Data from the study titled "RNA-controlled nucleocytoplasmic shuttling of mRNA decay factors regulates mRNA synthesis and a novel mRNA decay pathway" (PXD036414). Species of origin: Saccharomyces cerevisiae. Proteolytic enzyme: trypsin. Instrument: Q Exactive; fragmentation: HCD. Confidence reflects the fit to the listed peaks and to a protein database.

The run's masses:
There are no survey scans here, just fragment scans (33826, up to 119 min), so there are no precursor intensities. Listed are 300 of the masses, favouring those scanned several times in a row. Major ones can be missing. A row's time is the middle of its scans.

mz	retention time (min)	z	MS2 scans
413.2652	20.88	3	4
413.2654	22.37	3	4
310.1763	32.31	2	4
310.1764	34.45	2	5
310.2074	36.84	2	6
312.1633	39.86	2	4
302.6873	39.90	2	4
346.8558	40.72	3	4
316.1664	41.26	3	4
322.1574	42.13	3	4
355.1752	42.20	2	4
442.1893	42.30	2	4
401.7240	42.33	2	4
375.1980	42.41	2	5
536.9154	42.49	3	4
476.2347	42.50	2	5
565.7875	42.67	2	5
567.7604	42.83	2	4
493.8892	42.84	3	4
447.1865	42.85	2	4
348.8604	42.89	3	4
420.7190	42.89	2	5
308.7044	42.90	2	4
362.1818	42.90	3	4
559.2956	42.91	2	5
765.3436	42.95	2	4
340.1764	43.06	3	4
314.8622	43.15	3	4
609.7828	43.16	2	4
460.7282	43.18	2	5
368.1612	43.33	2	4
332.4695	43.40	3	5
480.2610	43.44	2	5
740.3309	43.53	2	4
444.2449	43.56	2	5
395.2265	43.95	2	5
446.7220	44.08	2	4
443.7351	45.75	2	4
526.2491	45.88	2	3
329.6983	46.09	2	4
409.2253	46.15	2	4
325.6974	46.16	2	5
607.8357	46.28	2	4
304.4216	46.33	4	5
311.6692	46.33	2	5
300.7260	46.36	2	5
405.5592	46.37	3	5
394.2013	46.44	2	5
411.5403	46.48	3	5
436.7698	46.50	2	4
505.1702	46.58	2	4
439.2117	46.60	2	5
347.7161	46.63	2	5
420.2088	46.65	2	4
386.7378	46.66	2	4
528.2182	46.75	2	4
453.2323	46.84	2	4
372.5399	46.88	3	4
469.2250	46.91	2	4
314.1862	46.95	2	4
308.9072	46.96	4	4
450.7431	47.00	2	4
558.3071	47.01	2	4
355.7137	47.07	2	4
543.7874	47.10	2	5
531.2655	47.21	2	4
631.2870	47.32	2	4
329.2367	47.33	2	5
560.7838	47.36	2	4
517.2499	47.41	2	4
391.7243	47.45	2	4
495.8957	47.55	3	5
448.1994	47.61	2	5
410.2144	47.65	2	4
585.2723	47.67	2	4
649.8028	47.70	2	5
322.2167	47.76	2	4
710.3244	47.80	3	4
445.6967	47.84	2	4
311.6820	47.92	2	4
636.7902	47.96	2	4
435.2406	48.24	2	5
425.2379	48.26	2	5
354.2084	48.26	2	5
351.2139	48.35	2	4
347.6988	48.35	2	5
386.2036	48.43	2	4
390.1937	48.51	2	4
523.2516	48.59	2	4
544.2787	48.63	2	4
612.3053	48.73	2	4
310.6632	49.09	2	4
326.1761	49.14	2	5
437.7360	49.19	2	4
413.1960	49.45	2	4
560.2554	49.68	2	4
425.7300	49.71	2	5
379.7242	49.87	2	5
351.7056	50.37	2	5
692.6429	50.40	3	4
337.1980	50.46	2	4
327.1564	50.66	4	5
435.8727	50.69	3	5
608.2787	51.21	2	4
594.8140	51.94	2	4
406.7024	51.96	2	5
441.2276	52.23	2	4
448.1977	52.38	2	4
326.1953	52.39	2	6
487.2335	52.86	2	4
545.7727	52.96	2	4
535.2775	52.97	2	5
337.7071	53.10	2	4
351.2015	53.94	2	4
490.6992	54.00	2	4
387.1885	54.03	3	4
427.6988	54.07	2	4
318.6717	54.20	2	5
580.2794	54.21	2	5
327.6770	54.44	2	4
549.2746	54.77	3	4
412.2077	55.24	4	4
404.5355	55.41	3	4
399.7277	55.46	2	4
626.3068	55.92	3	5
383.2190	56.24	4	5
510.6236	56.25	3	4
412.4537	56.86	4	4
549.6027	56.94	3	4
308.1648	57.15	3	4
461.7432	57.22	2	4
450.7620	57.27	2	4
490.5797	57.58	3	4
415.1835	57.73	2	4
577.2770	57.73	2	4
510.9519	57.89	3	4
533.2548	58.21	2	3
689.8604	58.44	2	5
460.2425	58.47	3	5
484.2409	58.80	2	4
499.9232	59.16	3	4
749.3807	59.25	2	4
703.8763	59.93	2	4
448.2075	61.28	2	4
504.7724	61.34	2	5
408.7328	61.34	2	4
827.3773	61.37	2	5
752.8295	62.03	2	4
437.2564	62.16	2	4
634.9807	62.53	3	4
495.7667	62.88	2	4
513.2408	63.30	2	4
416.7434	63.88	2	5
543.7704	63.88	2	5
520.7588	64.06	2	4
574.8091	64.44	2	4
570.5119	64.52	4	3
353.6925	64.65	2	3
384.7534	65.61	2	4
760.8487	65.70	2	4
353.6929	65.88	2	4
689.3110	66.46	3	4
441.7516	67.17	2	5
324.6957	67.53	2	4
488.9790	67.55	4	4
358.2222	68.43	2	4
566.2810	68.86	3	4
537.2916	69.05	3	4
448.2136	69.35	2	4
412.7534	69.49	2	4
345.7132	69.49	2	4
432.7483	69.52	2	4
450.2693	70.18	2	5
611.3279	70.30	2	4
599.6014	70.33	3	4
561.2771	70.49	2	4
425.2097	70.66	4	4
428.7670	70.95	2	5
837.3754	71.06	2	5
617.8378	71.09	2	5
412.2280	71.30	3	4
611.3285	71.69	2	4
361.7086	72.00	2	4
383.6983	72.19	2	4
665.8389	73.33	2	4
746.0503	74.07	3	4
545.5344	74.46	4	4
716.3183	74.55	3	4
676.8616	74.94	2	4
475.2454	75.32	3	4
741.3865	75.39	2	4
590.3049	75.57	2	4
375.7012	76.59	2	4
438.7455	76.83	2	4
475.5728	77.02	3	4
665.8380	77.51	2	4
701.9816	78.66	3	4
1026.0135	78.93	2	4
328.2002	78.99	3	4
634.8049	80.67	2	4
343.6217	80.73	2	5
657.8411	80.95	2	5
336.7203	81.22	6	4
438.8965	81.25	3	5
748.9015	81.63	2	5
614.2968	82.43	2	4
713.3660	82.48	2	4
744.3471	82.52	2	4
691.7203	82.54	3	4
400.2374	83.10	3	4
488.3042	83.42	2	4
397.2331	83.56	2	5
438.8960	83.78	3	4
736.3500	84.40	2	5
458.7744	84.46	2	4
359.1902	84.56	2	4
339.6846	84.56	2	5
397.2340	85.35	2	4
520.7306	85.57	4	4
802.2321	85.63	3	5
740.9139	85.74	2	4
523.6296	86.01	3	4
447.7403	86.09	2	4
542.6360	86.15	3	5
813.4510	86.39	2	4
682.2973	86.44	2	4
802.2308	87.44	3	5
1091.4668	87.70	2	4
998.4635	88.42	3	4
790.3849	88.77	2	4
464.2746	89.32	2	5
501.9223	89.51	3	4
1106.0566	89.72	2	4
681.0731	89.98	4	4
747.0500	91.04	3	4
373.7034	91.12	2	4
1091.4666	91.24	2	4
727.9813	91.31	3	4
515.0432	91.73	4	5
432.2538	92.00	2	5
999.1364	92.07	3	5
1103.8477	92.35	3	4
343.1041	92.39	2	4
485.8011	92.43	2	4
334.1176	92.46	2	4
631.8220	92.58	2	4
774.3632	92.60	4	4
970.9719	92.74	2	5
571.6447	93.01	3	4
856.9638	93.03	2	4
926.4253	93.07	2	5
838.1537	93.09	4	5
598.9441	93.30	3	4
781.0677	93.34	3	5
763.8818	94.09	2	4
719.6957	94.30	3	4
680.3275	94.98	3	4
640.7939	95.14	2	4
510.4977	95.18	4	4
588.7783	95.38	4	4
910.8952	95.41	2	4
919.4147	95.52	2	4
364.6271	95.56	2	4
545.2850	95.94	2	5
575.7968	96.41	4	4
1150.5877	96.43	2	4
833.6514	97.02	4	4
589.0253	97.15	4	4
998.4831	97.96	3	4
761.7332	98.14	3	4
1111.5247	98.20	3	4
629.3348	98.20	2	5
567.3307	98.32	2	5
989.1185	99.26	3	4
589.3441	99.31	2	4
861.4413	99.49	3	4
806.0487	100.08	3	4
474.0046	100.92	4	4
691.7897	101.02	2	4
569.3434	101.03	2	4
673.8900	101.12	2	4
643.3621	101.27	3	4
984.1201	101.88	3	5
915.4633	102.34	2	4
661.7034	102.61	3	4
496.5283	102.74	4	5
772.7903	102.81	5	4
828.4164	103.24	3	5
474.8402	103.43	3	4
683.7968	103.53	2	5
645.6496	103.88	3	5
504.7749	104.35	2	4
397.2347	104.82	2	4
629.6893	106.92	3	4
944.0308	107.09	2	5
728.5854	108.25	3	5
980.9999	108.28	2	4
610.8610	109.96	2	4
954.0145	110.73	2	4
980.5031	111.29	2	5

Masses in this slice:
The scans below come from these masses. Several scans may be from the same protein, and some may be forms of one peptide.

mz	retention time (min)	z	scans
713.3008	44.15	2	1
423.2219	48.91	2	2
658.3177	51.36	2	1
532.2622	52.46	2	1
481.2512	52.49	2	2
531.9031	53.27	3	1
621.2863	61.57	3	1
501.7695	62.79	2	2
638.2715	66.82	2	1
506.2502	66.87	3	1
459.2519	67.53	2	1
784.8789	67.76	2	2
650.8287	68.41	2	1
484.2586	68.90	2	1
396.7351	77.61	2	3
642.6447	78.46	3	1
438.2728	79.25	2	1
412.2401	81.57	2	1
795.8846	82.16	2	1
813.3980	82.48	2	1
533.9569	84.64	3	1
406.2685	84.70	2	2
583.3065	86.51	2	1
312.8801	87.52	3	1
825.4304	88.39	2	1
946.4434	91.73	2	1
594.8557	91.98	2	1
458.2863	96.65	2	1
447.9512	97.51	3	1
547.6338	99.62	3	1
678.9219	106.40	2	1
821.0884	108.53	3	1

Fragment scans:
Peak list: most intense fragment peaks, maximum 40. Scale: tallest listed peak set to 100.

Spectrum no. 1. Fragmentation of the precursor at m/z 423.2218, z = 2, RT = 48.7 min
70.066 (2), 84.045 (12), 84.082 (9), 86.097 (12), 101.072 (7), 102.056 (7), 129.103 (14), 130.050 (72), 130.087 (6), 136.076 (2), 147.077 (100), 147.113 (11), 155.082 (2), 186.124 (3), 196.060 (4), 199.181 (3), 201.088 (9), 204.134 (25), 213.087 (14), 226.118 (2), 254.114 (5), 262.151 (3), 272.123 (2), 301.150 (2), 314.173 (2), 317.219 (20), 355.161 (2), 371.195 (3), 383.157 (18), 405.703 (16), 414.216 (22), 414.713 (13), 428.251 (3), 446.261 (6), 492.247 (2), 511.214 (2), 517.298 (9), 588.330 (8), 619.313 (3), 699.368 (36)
Explained peaks: {"699.368": "y(8)-NH3", "204.134": "y(2)", "414.216": "precursor-H2O(2+)", "129.103": "y(1)-H2O", "414.713": "precursor-NH3(2+)", "84.045": "imm. E-H2O", "147.113": "y(1)", "201.088": "b(2)", "84.082": "imm. K-NH3", "102.056": "a(1)", "130.087": "y(1)-NH3", "254.114": "b(3)-H2O", "186.124": "y(2)-H2O", "371.195": "AVAE internal", "272.123": "b(3)", "314.173": "y(7)-H2O(2+)"}
Suggested sequence: EAAAVAEGK
Chance of being right: 0.50

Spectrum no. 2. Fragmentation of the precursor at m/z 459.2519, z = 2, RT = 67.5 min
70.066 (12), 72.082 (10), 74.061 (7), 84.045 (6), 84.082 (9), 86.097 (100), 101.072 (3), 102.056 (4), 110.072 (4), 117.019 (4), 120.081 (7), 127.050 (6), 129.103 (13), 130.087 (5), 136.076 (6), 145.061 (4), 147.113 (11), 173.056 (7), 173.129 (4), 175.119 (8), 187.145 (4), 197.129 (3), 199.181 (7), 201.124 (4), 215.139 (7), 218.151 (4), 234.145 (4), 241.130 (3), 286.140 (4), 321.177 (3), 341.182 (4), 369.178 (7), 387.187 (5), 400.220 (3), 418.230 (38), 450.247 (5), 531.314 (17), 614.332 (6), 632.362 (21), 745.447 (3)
Explained peaks: {"86.097": "imm. L/I", "418.230": "y(4)", "632.362": "y(6)", "531.314": "y(5)", "129.103": "y(1)-H2O", "70.066": "imm. P", "147.113": "y(1)", "84.082": "imm. K-NH3", "215.139": "LT internal", "74.061": "imm. T", "369.178": "b(4)-H2O", "173.056": "b(2)", "130.087": "y(1)-NH3", "450.247": "precursor-H2O(2+)", "387.187": "b(4)", "286.140": "b(3)", "234.145": "y(2)", "145.061": "a(2)", "187.145": "LT-CO internal", "400.220": "y(4)-H2O", "197.129": "LT-H2O internal", "321.177": "y(3)", "745.447": "y(7)"}
Suggested sequence: GDLTLPSSK
Chance of being right: 0.99

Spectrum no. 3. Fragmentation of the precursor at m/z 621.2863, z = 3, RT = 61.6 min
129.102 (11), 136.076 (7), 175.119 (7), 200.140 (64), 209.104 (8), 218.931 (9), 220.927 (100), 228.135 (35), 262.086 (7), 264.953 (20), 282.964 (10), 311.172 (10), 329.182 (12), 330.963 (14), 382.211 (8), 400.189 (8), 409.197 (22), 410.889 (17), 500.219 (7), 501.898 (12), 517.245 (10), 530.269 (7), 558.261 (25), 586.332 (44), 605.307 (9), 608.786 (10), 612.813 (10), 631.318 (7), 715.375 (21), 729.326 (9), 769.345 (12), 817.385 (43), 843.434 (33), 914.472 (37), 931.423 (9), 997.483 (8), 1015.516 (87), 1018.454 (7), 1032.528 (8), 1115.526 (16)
Explained peaks: {"817.385": "y(7)", "558.261": "y(10)(2+)", "409.197": "y(7)(2+)", "1115.526": "y(10)", "129.102": "y(1)-H2O", "608.786": "y(11)(2+)", "517.245": "b(5)", "605.307": "y(5)", "931.423": "b(9)", "729.326": "b(7)-H2O", "400.189": "y(7)-H2O(2+)", "136.076": "imm. Y", "1018.454": "y(9)", "500.219": "b(5)-NH3"}
Suggested sequence: AAM(ox)NLETPSNPDSAYHK
Chance of being right: 0.90

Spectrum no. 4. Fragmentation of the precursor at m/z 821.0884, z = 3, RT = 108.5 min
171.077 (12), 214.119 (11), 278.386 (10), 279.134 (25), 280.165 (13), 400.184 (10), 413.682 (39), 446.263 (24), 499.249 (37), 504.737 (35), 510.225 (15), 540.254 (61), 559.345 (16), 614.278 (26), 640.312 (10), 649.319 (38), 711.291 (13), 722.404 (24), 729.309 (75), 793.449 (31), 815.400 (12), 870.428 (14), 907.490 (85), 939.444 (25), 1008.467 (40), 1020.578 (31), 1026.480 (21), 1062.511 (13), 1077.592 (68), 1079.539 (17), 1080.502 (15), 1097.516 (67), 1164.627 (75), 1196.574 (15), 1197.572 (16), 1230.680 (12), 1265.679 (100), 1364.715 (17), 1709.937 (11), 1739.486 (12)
Explained peaks: {"1265.679": "y(12)", "907.490": "y(8)", "1164.627": "y(11)", "729.309": "b(7)", "1077.592": "y(10)", "1097.516": "b(11)", "1008.467": "b(10)-H2O", "499.249": "b(5)", "793.449": "y(7)", "1020.578": "y(9)", "614.278": "b(6)", "939.444": "b(9)", "446.263": "y(4)", "722.404": "y(6)", "1026.480": "b(10)", "1079.539": "y(21)-H2O(2+)", "1197.572": "b(12)+i", "559.345": "y(5)", "1196.574": "b(12)", "1080.502": "b(11)-NH3", "711.291": "b(7)-H2O", "815.400": "precursor-NH3(3+)", "214.119": "NV internal", "400.184": "b(4)"}
Suggested sequence: PSTNVDDPLSAVTSGINAYLEAVK
Chance of being right: 0.99

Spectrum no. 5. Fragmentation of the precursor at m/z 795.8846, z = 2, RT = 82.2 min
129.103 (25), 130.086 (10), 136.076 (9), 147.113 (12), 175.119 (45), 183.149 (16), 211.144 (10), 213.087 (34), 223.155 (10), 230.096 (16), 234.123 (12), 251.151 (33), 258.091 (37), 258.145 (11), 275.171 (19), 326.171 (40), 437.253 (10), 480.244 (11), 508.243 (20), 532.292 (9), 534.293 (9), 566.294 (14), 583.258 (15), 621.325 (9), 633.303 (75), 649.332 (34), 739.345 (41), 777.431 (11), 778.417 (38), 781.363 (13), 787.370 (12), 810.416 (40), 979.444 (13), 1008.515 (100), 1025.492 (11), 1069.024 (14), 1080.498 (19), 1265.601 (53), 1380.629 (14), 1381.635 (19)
Explained peaks: {"1008.515": "y(8)", "633.303": "y(10)(2+)", "1265.601": "y(10)", "739.345": "y(12)(2+)", "326.171": "b(3)", "810.416": "y(6)", "258.091": "PC(cam) internal", "213.087": "PD internal", "129.103": "y(1)-H2O", "1381.635": "y(11)+i", "275.171": "y(2)", "183.149": "a(2)", "230.096": "PC(cam)-CO internal", "583.258": "b(5)", "566.294": "y(4)", "1380.629": "y(11)", "781.363": "b(7)", "147.113": "y(1)", "787.370": "precursor-NH3(2+)", "258.145": "y(2)-NH3", "130.086": "y(1)-NH3", "211.144": "b(2)", "136.076": "imm. Y"}
Suggested sequence: LPDPC(cam)PTPFYQQK
Chance of being right: 0.99

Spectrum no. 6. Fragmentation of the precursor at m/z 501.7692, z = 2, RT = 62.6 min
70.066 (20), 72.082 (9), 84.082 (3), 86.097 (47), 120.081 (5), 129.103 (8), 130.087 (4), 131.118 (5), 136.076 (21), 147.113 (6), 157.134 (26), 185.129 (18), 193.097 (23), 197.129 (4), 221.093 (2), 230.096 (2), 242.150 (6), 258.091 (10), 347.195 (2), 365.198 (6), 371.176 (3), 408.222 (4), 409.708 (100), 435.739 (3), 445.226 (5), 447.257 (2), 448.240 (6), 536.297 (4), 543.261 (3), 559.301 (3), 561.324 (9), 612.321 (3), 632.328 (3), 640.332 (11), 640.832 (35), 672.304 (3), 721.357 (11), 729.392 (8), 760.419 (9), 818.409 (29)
Explained peaks: {"409.708": "y(7)(2+)", "86.097": "imm. L/I", "818.409": "y(7)", "157.134": "a(2)", "70.066": "imm. P", "185.129": "b(2)", "721.357": "y(6)", "258.091": "PC(cam) internal", "561.324": "y(5)", "129.103": "y(1)-H2O", "147.113": "y(1)", "448.240": "y(4)", "445.226": "y(8)(2+)", "130.087": "y(1)-NH3", "84.082": "imm. K-NH3", "672.304": "PC(cam)ITAE internal", "543.261": "PC(cam)ITA internal", "371.176": "PC(cam)I internal", "347.195": "y(3)", "230.096": "PC(cam)-CO internal"}
Suggested sequence: IAPC(cam)ITAEK
Chance of being right: 0.99

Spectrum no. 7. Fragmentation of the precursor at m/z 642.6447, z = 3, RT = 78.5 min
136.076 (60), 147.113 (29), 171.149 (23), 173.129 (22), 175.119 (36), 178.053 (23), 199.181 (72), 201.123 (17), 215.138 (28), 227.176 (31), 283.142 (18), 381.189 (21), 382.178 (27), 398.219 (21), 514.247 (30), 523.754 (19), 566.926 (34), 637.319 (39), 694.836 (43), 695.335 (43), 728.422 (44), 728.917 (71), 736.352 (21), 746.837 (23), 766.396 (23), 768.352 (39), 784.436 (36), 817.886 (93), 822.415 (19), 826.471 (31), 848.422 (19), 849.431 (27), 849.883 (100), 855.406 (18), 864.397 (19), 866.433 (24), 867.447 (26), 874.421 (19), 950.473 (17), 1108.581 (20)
Explained peaks: {"849.883": "y(13)(2+)", "817.886": "y(13)-CH4SO(2+)", "199.181": "a(2)", "136.076": "imm. Y", "695.335": "y(11)(2+)+i", "694.836": "y(11)(2+)", "637.319": "y(10)(2+)", "768.352": "y(12)(2+)", "175.119": "y(1)", "566.926": "y(13)(3+)", "227.176": "b(2)", "736.352": "y(12)-CH4SO(2+)", "523.754": "y(8)(2+)"}
Suggested sequence: LIYM(ox)DNISPEEC(cam)IRR via the M+1 peak
Chance of being right: 0.90

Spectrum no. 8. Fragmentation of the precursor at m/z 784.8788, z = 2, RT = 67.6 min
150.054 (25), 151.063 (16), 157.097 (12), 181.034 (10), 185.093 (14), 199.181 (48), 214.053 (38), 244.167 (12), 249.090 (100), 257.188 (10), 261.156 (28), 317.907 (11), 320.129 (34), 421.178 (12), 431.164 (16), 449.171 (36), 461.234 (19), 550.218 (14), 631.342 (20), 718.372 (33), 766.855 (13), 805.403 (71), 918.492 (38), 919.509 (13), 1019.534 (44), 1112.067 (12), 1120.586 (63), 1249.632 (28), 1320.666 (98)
Explained peaks: {"249.090": "b(2)", "1320.666": "y(13)", "805.403": "y(8)", "1120.586": "y(11)", "1019.534": "y(10)", "918.492": "y(9)", "449.171": "b(4)", "320.129": "b(3)", "718.372": "y(7)", "261.156": "y(2)", "1249.632": "y(12)", "631.342": "y(6)", "461.234": "y(4)", "431.164": "b(4)-H2O", "185.093": "b(2)-CH4SO", "550.218": "b(5)", "421.178": "a(4)"}
Suggested sequence: TM(ox)AETTISSGLAENK
Chance of being right: 0.99

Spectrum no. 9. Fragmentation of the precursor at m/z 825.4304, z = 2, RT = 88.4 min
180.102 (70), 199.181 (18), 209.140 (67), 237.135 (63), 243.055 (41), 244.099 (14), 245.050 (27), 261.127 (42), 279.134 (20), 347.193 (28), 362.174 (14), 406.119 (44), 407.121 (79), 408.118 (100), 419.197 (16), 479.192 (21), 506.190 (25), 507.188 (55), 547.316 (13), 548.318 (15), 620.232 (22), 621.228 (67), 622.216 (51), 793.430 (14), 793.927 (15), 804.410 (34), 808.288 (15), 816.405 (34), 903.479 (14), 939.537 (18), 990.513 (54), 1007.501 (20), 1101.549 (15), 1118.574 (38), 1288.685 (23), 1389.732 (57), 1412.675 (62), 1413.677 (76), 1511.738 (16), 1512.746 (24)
Explained peaks: {"1389.732": "y(13)", "990.513": "y(9)", "261.127": "b(2)", "1118.574": "y(10)", "804.410": "y(7)", "347.193": "y(3)", "1288.685": "y(12)", "419.197": "b(4)", "793.927": "precursor-CH4SO(2+)+i", "1101.549": "y(10)-NH3", "903.479": "y(8)", "362.174": "b(3)", "793.430": "precursor-CH4SO(2+)", "547.316": "y(5)"}
Suggested sequence: LM(ox)TGLQSVEQSIAEK
Chance of being right: 0.90

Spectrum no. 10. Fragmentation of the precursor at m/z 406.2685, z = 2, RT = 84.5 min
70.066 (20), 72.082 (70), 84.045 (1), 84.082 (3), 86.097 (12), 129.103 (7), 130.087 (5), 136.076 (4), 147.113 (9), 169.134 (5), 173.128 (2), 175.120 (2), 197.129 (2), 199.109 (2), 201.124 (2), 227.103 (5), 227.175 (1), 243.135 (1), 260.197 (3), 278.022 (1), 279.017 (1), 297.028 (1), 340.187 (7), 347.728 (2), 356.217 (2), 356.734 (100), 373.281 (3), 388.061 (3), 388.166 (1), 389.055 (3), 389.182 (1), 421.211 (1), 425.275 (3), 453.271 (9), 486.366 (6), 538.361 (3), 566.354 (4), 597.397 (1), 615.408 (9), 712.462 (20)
Explained peaks: {"356.734": "y(6)(2+)", "72.082": "imm. V", "70.066": "imm. P", "712.462": "y(6)", "86.097": "imm. L/I", "147.113": "y(1)", "453.271": "PELL internal", "615.408": "y(5)", "340.187": "PEL internal", "129.103": "y(1)-H2O", "486.366": "y(4)", "227.103": "PE internal", "169.134": "a(2)", "130.087": "y(1)-NH3", "566.354": "PELLL internal", "84.082": "imm. K-NH3", "260.197": "y(2)", "373.281": "y(3)", "197.129": "b(2)", "356.217": "ELL internal", "199.109": "PE-CO internal", "347.728": "y(6)-H2O(2+)", "243.135": "EL internal", "227.175": "LL internal", "597.397": "y(5)-H2O", "84.045": "imm. E-H2O"}
Suggested sequence: VPELLLK
Chance of being right: 0.99

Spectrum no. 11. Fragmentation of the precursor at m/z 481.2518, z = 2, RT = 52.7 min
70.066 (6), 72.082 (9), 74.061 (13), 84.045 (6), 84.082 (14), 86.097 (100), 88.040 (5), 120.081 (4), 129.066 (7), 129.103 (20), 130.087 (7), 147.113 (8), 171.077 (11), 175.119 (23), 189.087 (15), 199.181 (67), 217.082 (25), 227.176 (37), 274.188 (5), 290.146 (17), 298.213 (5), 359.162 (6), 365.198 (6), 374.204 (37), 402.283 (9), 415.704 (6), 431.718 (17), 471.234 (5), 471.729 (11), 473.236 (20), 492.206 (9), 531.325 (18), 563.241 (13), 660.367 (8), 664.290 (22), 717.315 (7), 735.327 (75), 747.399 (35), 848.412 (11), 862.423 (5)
Explained peaks: {"86.097": "imm. L/I", "735.327": "y(7)", "199.181": "a(2)", "227.176": "b(2)", "175.119": "y(1)", "664.290": "y(6)", "290.146": "y(2)", "74.061": "imm. T", "563.241": "y(5)", "848.412": "y(8)", "492.206": "y(4)", "717.315": "y(7)-H2O", "415.704": "y(8)-H2O(2+)", "359.162": "y(7)-H2O(2+)", "88.040": "imm. D", "298.213": "b(3)"}
Suggested sequence: ILATASDDR
Chance of being right: 0.99

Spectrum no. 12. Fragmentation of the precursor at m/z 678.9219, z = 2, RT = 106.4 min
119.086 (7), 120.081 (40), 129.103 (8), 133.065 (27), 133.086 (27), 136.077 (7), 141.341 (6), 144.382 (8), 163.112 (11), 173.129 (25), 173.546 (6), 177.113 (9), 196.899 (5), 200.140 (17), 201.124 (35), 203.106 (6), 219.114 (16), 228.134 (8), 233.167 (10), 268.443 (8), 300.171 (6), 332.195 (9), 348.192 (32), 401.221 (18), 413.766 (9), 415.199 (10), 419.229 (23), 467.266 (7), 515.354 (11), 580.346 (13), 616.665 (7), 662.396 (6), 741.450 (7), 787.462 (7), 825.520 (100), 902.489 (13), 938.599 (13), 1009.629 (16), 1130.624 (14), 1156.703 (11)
Explained peaks: {"825.520": "y(8)", "120.081": "imm. F", "201.124": "b(2)", "348.192": "b(3)", "173.129": "a(2)", "419.229": "b(4)", "401.221": "b(4)-H2O", "219.114": "FA internal", "1009.629": "y(10)", "938.599": "y(9)", "580.346": "PNVGVL internal", "1156.703": "y(11)", "515.354": "y(5)", "332.195": "LFA internal", "129.103": "y(1)-H2O"}
Suggested sequence: SLFALPNVGVLVK
Chance of being right: 0.90

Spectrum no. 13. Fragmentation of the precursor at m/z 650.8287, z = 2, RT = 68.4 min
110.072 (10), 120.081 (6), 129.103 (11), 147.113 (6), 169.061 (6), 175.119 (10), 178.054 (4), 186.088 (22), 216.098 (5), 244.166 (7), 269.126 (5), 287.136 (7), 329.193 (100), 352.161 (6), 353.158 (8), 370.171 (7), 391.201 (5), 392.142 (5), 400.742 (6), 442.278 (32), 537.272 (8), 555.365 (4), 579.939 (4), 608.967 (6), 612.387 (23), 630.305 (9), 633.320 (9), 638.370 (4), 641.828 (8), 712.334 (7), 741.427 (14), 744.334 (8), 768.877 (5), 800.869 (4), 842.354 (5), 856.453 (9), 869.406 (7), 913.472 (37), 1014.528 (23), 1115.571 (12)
Explained peaks: {"329.193": "y(3)", "913.472": "y(9)", "442.278": "y(4)", "612.387": "y(6)", "1014.528": "y(10)", "186.088": "b(2)", "741.427": "y(7)", "1115.571": "y(11)", "175.119": "y(1)", "856.453": "y(8)", "641.828": "precursor-H2O(2+)", "287.136": "b(3)", "370.171": "b(4)-H2O", "169.061": "b(2)-NH3", "842.354": "b(9)-NH3", "216.098": "NT internal", "269.126": "b(3)-H2O", "555.365": "y(5)"}
Suggested sequence: ANTTGDEGIIPGR
Chance of being right: 0.99

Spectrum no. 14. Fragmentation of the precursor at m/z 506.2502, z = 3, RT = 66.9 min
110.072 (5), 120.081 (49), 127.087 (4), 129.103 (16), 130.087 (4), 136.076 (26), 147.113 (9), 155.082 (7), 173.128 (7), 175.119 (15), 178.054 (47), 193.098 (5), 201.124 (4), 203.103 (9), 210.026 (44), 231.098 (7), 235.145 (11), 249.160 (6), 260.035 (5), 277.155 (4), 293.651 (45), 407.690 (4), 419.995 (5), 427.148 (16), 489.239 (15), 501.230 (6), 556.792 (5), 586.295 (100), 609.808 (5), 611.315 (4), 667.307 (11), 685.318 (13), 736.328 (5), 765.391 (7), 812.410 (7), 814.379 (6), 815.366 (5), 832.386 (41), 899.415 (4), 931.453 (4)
Explained peaks: {"586.295": "y(5)", "120.081": "imm. F", "293.651": "y(5)(2+)", "832.386": "b(7)", "489.239": "y(4)", "175.119": "y(1)", "685.318": "b(6)", "667.307": "b(6)-H2O", "155.082": "PG internal", "814.379": "b(7)-H2O", "501.230": "b(4)", "815.366": "b(7)-NH3", "931.453": "b(8)", "407.690": "b(7)-H2O(2+)", "127.087": "PG-CO internal"}
Suggested sequence: KNEEPSFVPGQER
Chance of being right: 0.99

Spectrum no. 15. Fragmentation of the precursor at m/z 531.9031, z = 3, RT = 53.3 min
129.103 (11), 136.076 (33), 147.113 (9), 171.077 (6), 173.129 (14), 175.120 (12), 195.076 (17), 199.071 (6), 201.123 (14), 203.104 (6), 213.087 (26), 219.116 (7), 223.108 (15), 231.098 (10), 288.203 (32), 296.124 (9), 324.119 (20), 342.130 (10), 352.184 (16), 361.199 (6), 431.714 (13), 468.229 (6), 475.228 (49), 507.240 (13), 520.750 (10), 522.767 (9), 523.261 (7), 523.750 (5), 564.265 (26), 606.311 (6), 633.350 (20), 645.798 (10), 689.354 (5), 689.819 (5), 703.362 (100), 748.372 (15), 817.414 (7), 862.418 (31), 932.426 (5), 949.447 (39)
Explained peaks: {"136.076": "imm. Y", "564.265": "y(9)(2+)", "129.103": "y(1)-H2O", "645.798": "y(10)(2+)", "520.750": "y(8)(2+)", "147.113": "y(1)", "199.071": "b(2)-H2O", "468.229": "y(7)-H2O(2+)"}
Suggested sequence: ESSYSSEEQEKYK
Chance of being right: 0.90

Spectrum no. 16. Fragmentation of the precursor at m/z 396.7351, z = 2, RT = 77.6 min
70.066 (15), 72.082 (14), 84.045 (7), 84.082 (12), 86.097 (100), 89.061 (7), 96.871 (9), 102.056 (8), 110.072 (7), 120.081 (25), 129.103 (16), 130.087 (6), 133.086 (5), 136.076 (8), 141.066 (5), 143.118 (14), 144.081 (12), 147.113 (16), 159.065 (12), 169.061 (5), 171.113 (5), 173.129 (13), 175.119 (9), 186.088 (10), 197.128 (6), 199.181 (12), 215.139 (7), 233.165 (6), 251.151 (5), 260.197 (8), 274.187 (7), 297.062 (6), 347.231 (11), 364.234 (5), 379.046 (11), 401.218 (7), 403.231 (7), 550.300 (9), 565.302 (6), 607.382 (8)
Explained peaks: {"86.097": "imm. L/I", "120.081": "imm. F", "147.113": "y(1)", "129.103": "y(1)-H2O", "84.082": "imm. K-NH3", "347.231": "y(3)", "186.088": "b(2)", "607.382": "y(5)", "260.197": "y(2)", "130.087": "y(1)-NH3", "169.061": "b(2)-NH3"}
Suggested sequence: ANFISIK
Chance of being right: 0.95

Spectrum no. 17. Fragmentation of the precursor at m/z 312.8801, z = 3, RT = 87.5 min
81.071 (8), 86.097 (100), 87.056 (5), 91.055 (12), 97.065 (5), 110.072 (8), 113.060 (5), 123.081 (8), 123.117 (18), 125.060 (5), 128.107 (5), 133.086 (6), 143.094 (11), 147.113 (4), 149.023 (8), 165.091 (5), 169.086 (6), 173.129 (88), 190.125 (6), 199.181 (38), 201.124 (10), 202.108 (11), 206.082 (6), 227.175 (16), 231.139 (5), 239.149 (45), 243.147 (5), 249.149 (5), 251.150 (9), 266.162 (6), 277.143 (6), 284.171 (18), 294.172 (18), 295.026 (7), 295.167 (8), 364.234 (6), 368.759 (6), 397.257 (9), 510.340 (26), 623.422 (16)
Explained peaks: {"86.097": "imm. L/I", "173.129": "a(2)", "199.181": "IL-CO internal", "510.340": "y(4)", "284.171": "y(2)", "227.175": "IL internal", "623.422": "y(5)", "201.124": "b(2)", "251.150": "LH internal", "397.257": "y(3)", "110.072": "imm. H", "368.759": "y(6)(2+)", "364.234": "ILH internal", "266.162": "y(2)-H2O", "147.113": "y(1)"}
Suggested sequence: SILLILHK
Chance of being right: 0.99

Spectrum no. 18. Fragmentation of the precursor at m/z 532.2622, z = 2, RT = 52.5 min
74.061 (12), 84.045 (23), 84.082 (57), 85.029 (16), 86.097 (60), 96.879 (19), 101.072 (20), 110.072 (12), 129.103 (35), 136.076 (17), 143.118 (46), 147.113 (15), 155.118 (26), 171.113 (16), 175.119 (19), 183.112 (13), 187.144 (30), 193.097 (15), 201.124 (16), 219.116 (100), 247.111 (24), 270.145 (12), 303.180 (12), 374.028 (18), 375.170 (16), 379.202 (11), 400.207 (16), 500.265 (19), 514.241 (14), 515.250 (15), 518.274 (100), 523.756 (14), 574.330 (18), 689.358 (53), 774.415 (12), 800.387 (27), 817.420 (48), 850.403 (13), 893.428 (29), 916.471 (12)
Explained peaks: {"219.116": "a(2)", "86.097": "imm. L/I", "689.358": "y(7)", "817.420": "y(8)", "800.387": "y(8)-NH3", "247.111": "b(2)", "84.045": "imm. Q-NH3", "101.072": "imm. Q", "500.265": "precursor-CH4SO(2+)", "175.119": "y(1)", "574.330": "y(6)", "375.170": "b(3)", "400.207": "y(8)-H2O(2+)", "523.756": "precursor-NH3(2+)", "183.112": "b(2)-CH4SO", "74.061": "imm. T", "303.180": "y(3)"}
Suggested sequence: M(ox)VQN(deam)GTIAGR
Chance of being right: 0.99

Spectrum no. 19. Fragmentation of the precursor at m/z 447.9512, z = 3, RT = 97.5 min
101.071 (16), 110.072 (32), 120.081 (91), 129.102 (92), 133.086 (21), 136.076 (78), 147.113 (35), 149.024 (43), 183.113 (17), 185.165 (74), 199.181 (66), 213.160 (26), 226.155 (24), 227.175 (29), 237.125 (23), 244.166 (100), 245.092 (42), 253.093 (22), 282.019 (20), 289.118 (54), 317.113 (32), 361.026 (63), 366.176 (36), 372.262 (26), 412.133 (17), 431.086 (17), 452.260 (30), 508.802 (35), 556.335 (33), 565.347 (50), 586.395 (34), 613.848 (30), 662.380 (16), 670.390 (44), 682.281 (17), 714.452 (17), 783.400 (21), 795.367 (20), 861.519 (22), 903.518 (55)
Explained peaks: {"129.102": "y(1)-H2O", "185.165": "a(2)", "903.518": "y(8)", "565.347": "y(10)(2+)", "508.802": "y(9)(2+)", "147.113": "y(1)", "452.260": "y(8)(2+)", "213.160": "b(2)"}
Suggested sequence: VLLISEIKDIAK
Chance of being right: 0.90

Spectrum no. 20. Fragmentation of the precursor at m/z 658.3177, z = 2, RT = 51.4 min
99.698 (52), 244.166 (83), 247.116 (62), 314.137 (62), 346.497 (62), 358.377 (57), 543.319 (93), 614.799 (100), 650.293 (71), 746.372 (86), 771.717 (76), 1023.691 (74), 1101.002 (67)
Explained peaks: {"614.799": "y(10)(2+)", "746.372": "y(6)", "314.137": "b(3)"}
Suggested sequence: SPEQQQENLSR
Chance of being right: 0.90

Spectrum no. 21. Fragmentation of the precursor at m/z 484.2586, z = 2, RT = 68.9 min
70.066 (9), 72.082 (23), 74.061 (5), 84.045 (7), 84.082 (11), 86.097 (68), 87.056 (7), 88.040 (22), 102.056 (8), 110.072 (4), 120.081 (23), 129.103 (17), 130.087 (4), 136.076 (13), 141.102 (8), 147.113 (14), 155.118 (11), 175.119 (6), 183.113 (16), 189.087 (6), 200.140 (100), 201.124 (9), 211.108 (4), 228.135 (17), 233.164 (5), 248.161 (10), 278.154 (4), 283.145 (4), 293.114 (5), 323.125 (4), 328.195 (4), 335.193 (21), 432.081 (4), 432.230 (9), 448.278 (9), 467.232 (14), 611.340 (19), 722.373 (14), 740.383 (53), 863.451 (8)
Explained peaks: {"200.140": "a(2)", "86.097": "imm. L/I", "740.383": "y(6)", "335.193": "y(3)", "611.340": "y(5)", "228.135": "b(2)", "129.103": "y(1)-H2O", "183.113": "LS-H2O internal", "147.113": "y(1)", "722.373": "y(6)-H2O", "136.076": "imm. Y", "84.082": "imm. K-NH3", "248.161": "y(2)", "201.124": "LS internal", "448.278": "y(4)", "102.056": "imm. E", "84.045": "imm. E-H2O", "87.056": "a(1)", "189.087": "ST internal", "74.061": "imm. T", "293.114": "EY internal", "130.087": "y(1)-NH3", "211.108": "b(2)-NH3"}
Suggested sequence: NIEYLSTK
Chance of being right: 0.99

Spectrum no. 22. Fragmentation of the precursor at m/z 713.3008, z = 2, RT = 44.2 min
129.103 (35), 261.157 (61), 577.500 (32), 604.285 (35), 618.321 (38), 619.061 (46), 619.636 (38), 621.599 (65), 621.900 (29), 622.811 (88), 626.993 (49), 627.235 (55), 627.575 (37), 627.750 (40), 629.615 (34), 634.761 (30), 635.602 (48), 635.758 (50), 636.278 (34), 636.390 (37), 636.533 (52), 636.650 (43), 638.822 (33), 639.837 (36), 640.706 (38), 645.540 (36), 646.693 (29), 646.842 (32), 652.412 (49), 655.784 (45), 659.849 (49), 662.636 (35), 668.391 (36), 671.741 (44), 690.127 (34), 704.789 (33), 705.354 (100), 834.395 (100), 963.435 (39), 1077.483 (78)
Explained peaks: {"834.395": "y(8)", "705.354": "y(7)", "1077.483": "y(10)", "261.157": "y(2)", "963.435": "y(9)", "618.321": "y(6)", "129.103": "y(1)-H2O", "704.789": "precursor-NH3(2+)"}
Suggested sequence: NSM(ox)NEESSGNVNK
Chance of being right: 0.99

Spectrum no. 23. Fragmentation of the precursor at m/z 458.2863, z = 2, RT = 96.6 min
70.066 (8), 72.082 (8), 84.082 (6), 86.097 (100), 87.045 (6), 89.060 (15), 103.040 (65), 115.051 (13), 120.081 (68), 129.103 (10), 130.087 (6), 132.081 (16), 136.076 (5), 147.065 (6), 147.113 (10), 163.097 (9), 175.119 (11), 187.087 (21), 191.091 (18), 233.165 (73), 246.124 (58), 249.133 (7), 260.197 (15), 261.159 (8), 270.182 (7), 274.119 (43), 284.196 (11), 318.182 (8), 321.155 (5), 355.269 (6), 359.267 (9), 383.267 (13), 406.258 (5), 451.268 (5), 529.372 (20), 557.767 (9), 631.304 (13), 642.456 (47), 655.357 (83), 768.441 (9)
Explained peaks: {"86.097": "imm. L/I", "246.124": "a(2)", "642.456": "y(6)", "274.119": "b(2)", "529.372": "y(5)", "260.197": "y(2)", "383.267": "IAVV internal", "284.196": "IAV internal", "147.113": "y(1)", "129.103": "y(1)-H2O", "359.267": "y(3)", "72.082": "imm. V", "270.182": "AVV internal", "84.082": "imm. K-NH3", "130.087": "y(1)-NH3", "406.258": "y(7)-NH3(2+)"}
Suggested sequence: SWIAVVIK
Chance of being right: 0.99
Looks chimeric with: FIGFLYR [z=2] - y(1) 175.119, b(2) 261.159, b(3) 318.182, y(3) 451.268, y(5) 655.357, y(6) 768.441

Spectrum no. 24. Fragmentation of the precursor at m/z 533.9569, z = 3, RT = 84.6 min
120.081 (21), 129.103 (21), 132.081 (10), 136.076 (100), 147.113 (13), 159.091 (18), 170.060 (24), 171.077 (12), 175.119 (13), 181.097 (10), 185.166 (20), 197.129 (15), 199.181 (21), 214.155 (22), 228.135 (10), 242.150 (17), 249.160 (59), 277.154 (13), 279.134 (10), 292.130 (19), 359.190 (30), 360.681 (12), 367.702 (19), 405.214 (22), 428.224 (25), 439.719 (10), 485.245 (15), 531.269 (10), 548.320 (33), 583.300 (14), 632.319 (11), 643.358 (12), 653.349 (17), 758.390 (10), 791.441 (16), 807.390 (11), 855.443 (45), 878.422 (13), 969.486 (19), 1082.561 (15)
Explained peaks: {"136.076": "imm. Y", "249.160": "a(2)", "855.443": "y(7)", "428.224": "y(7)(2+)", "405.214": "b(3)", "214.155": "QI-CO internal", "129.103": "y(1)-H2O", "969.486": "y(8)", "292.130": "YQ internal", "653.349": "y(11)-H2O(2+)", "242.150": "QI internal", "791.441": "y(7)-CH4SO", "1082.561": "y(9)", "485.245": "y(8)(2+)", "277.154": "b(2)", "147.113": "y(1)", "643.358": "y(5)", "758.390": "y(6)", "228.135": "IN internal"}
Suggested sequence: LYQIINPDLM(ox)HVK
Chance of being right: 0.99

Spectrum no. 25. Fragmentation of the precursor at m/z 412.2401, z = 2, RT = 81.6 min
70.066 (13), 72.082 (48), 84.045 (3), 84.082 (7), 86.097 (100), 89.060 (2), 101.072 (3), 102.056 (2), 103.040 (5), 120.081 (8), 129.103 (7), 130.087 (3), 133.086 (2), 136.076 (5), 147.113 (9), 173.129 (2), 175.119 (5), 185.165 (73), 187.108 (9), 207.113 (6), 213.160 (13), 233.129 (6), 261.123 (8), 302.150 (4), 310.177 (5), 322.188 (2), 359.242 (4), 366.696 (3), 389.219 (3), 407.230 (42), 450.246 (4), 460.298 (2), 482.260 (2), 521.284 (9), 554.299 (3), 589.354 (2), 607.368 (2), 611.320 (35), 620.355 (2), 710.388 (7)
Explained peaks: {"86.097": "imm. L/I", "185.165": "a(2)", "72.082": "imm. V", "407.230": "y(3)", "611.320": "y(5)", "213.160": "b(2)", "70.066": "imm. P", "147.113": "y(1)", "261.123": "PY internal", "120.081": "imm. F", "710.388": "y(6)", "84.082": "imm. K-NH3", "129.103": "y(1)-H2O", "233.129": "PY-CO internal", "136.076": "imm. Y", "310.177": "y(2)", "302.150": "GFP internal", "130.087": "y(1)-NH3", "554.299": "y(4)", "389.219": "y(3)-H2O"}
Suggested sequence: LVGFPYK
Chance of being right: 0.99

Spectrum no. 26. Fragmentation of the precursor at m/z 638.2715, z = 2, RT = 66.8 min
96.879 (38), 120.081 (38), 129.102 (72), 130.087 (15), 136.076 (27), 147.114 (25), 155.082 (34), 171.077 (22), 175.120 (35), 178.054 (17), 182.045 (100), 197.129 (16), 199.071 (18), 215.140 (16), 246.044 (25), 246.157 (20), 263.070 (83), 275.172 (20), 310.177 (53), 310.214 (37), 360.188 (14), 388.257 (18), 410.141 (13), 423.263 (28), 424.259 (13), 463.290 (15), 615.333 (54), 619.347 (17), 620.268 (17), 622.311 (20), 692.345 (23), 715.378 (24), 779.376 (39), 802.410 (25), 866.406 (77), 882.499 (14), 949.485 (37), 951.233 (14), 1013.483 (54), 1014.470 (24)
Explained peaks: {"263.070": "b(2)", "866.406": "y(8)", "1013.483": "y(9)", "779.376": "y(7)", "120.081": "imm. F", "949.485": "y(9)-CH4SO", "175.120": "y(1)", "802.410": "y(8)-CH4SO", "715.378": "y(7)-CH4SO", "692.345": "y(6)", "246.157": "y(2)", "199.071": "b(2)-CH4SO", "410.141": "b(3)"}
Suggested sequence: DM(ox)FSSAM(ox)EVAR
Chance of being right: 0.99

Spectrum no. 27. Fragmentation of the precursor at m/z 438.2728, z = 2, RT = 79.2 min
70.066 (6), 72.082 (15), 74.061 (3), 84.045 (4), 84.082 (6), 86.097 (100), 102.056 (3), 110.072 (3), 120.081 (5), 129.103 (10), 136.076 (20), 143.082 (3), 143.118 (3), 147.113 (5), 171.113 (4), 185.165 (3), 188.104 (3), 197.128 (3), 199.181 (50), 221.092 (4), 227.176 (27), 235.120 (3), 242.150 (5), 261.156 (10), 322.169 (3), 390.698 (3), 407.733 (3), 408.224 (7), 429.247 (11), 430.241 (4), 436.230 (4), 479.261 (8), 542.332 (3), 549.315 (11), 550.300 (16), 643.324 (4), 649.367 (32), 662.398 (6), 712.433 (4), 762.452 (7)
Explained peaks: {"86.097": "imm. L/I", "199.181": "a(2)", "649.367": "y(6)", "227.176": "b(2)", "550.300": "y(5)", "72.082": "imm. V", "261.156": "y(2)", "129.103": "y(1)-H2O", "479.261": "y(4)", "408.224": "y(3)", "762.452": "y(7)", "84.082": "imm. K-NH3", "120.081": "imm. F", "147.113": "y(1)", "242.150": "VAA internal", "171.113": "VA internal", "143.118": "VA-CO internal", "143.082": "AA internal"}
Suggested sequence: ILVAAFNK
Chance of being right: 0.99

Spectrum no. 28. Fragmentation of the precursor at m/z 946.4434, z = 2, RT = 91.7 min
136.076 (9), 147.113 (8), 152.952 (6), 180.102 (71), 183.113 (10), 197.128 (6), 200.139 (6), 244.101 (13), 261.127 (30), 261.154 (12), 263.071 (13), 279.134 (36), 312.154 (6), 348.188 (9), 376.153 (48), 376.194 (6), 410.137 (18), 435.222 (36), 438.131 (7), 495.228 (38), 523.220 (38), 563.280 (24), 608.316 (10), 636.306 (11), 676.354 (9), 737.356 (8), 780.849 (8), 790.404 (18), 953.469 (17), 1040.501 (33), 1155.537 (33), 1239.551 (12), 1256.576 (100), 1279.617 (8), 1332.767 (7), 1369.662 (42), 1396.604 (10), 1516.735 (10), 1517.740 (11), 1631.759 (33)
Explained peaks: {"1256.576": "y(11)", "376.153": "b(3)", "1369.662": "y(12)", "495.228": "a(4)", "523.220": "b(4)", "435.222": "y(4)", "1040.501": "y(9)", "1155.537": "y(10)", "1631.759": "y(14)", "261.127": "b(2)", "563.280": "y(5)", "790.404": "y(7)", "410.137": "M(ox)DF internal", "953.469": "y(8)", "263.071": "M(ox)D internal", "1239.551": "y(11)-NH3", "261.154": "y(2)", "1517.740": "y(13)+i", "636.306": "b(5)", "608.316": "a(5)", "1516.735": "y(13)", "348.188": "y(3)", "136.076": "imm. Y", "676.354": "y(6)", "737.356": "b(6)", "147.113": "y(1)", "197.128": "b(2)-CH4SO", "312.154": "b(3)-CH4SO"}
Suggested sequence: LM(ox)DFLTDSYNLQSSNK
Chance of being right: 0.99

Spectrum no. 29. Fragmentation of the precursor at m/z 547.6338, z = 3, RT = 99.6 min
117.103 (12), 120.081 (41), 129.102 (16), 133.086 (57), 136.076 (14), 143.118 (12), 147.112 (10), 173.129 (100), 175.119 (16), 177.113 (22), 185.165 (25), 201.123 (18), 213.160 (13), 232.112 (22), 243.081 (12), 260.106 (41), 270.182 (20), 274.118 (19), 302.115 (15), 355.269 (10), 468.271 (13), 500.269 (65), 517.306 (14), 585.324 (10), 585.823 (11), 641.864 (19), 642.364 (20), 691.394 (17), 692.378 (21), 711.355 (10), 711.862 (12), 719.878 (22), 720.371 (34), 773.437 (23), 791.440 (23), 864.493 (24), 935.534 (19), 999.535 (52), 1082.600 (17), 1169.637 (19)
Explained peaks: {"500.269": "y(8)(2+)", "999.535": "y(8)", "260.106": "b(2)", "773.437": "y(6)", "232.112": "a(2)", "642.364": "b(6)", "270.182": "VLG internal", "641.864": "y(11)(2+)", "1169.637": "y(10)", "691.394": "y(12)(2+)", "129.102": "y(1)-H2O", "585.823": "y(10)(2+)+i", "585.324": "y(10)(2+)", "147.112": "y(1)"}
Suggested sequence: VC(cam)VLGLPEELMRPK
Chance of being right: 0.90

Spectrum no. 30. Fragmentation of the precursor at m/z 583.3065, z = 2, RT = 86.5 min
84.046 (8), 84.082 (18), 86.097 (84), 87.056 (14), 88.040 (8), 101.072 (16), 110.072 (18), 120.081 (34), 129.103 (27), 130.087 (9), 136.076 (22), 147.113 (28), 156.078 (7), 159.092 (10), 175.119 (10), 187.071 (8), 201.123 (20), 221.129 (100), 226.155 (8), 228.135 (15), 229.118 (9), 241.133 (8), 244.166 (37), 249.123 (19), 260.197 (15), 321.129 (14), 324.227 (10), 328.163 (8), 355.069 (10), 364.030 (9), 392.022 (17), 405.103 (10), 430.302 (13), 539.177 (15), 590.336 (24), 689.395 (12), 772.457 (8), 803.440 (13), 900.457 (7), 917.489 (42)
Explained peaks: {"221.129": "a(2)", "86.097": "imm. L/I", "917.489": "y(8)", "120.081": "imm. F", "147.113": "y(1)", "129.103": "y(1)-H2O", "590.336": "y(5)", "249.123": "b(2)", "84.082": "imm. K-NH3", "260.197": "y(2)", "87.056": "imm. N", "430.302": "y(4)", "803.440": "y(7)", "689.395": "y(6)", "130.087": "y(1)-NH3", "328.163": "NNV internal", "900.457": "y(8)-NH3"}
Suggested sequence: TFNNVC(cam)GLLK
Chance of being right: 0.99

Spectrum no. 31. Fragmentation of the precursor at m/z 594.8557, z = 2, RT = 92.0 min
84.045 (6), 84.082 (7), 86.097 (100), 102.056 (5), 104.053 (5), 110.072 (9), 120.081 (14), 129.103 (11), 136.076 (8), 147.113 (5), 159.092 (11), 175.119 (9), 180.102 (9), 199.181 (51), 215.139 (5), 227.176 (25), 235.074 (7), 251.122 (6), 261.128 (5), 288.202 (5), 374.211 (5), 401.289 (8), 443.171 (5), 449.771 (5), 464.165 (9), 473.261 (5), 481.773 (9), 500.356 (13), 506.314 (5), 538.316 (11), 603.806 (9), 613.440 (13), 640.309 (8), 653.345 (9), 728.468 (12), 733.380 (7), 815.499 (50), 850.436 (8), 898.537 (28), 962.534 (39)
Explained peaks: {"86.097": "imm. L/I", "199.181": "a(2)", "815.499": "y(7)", "962.534": "y(8)", "898.537": "y(8)-CH4SO", "227.176": "b(2)", "500.356": "y(4)", "613.440": "y(5)", "728.468": "y(6)", "538.316": "y(9)(2+)", "175.119": "y(1)", "481.773": "y(8)(2+)", "401.289": "y(3)", "235.074": "M(ox)S internal", "473.261": "y(8)-NH3(2+)", "104.053": "imm. M", "288.202": "y(2)", "449.771": "y(8)-CH4SO(2+)", "506.314": "y(9)-CH4SO(2+)", "374.211": "b(3)", "261.128": "LM(ox) internal"}
Suggested sequence: ILM(ox)SDIVILR
Chance of being right: 0.99

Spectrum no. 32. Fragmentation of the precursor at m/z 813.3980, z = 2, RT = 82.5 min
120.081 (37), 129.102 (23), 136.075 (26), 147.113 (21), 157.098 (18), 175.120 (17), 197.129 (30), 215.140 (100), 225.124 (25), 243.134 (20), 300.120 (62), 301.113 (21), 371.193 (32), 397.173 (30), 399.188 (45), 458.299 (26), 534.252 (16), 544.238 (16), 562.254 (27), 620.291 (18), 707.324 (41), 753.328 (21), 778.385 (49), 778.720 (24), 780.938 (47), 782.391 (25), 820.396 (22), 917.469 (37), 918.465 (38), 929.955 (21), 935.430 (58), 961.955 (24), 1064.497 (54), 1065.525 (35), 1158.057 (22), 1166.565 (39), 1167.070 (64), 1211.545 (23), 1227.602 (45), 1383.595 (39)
Explained peaks: {"300.120": "b(3)", "399.188": "b(4)", "1227.602": "y(12)", "918.465": "y(10)+i", "120.081": "imm. F", "917.469": "y(10)", "371.193": "a(4)", "562.254": "b(5)", "136.075": "imm. Y", "129.102": "y(1)-H2O", "301.113": "GEN internal", "147.113": "y(1)", "157.098": "a(2)", "544.238": "b(5)-H2O"}
Suggested sequence: SPDVYFGENGTIAAGK
Chance of being right: 0.90

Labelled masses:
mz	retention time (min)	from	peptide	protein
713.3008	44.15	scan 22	NSM(ox)NEESSGNVNK	RRP12
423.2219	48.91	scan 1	EAAAVAEGK (uncertain)	RPL8A, if the peptide is right
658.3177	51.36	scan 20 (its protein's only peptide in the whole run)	SPEQQQENLSR	TAX4 (rests on one peptide)
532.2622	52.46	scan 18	M(ox)VQN(deam)GTIAGR	RVB2
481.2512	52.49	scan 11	ILATASDDR	UTP15
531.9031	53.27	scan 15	ESSYSSEEQEKYK	DBP7
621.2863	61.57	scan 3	AAM(ox)NLETPSNPDSAYHK	BMS1
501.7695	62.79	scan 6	IAPC(cam)ITAEK	RRP12
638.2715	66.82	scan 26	DM(ox)FSSAM(ox)EVAR	BMS1
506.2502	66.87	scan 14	KNEEPSFVPGQER	BMS1
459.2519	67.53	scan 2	GDLTLPSSK	NOC4
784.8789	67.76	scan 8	TM(ox)AETTISSGLAENK	RRP12
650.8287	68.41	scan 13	ANTTGDEGIIPGR	DBP7
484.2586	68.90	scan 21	NIEYLSTK	RRP12
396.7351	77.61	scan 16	ANFISIK	RIX7
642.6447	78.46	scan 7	LIYM(ox)DNISPEEC(cam)IRR via the M+1 peak	BMS1
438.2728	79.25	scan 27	ILVAAFNK	RRP12
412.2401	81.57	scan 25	LVGFPYK	BMS1
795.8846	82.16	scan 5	LPDPC(cam)PTPFYQQK	BMS1
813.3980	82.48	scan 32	SPDVYFGENGTIAAGK	GCN1
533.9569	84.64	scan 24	LYQIINPDLM(ox)HVK	NOC4
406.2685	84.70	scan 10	VPELLLK	RRP12
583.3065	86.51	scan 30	TFNNVC(cam)GLLK	RRP12
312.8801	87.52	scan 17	SILLILHK	NOC4
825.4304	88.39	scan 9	LM(ox)TGLQSVEQSIAEK	BMS1
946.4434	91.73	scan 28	LM(ox)DFLTDSYNLQSSNK	NOC4
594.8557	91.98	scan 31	ILM(ox)SDIVILR	BMS1
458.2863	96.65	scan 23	SWIAVVIK	RRP12
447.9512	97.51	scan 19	VLLISEIKDIAK	NOC4
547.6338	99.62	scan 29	VC(cam)VLGLPEELMRPK	RRP12
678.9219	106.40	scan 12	SLFALPNVGVLVK	IOC2
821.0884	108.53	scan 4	PSTNVDDPLSAVTSGINAYLEAVK	RRP12

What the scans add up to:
- Scans 2, 17, 19, 24 and 28: 5 peptides of Nucleolar complex protein 4 (NOC4, Q06512). These scans cover residues 2-13, 70-78, 276-283, 295-310 and 341-353 of its 552 residues.
- Scans 3, 5, 7, 9, 14, 25, 26 and 31: 8 peptides of Ribosome biogenesis protein BMS1 (BMS1, Q08965). These scans cover residues 304-316, 378-390, 396-410, 552-566, 934-940, 950-960, 995-1004 and 1040-1056 of its 1183 residues.
- Scans 4, 6, 8, 10, 21, 22, 23, 27, 29 and 30: 10 peptides of Ribosomal RNA-processing protein 12 (RRP12, Q12754). These scans cover residues 114-122, 293-307, 330-337, 436-443, 641-648, 690-712, 952-972 and 1143-1166 of its 1228 residues.
- Scans 13 and 15: 2 peptides of ATP-dependent RNA helicase DBP7 (DBP7, P36120). These scans cover residues 54-66 and 77-89 of its 742 residues.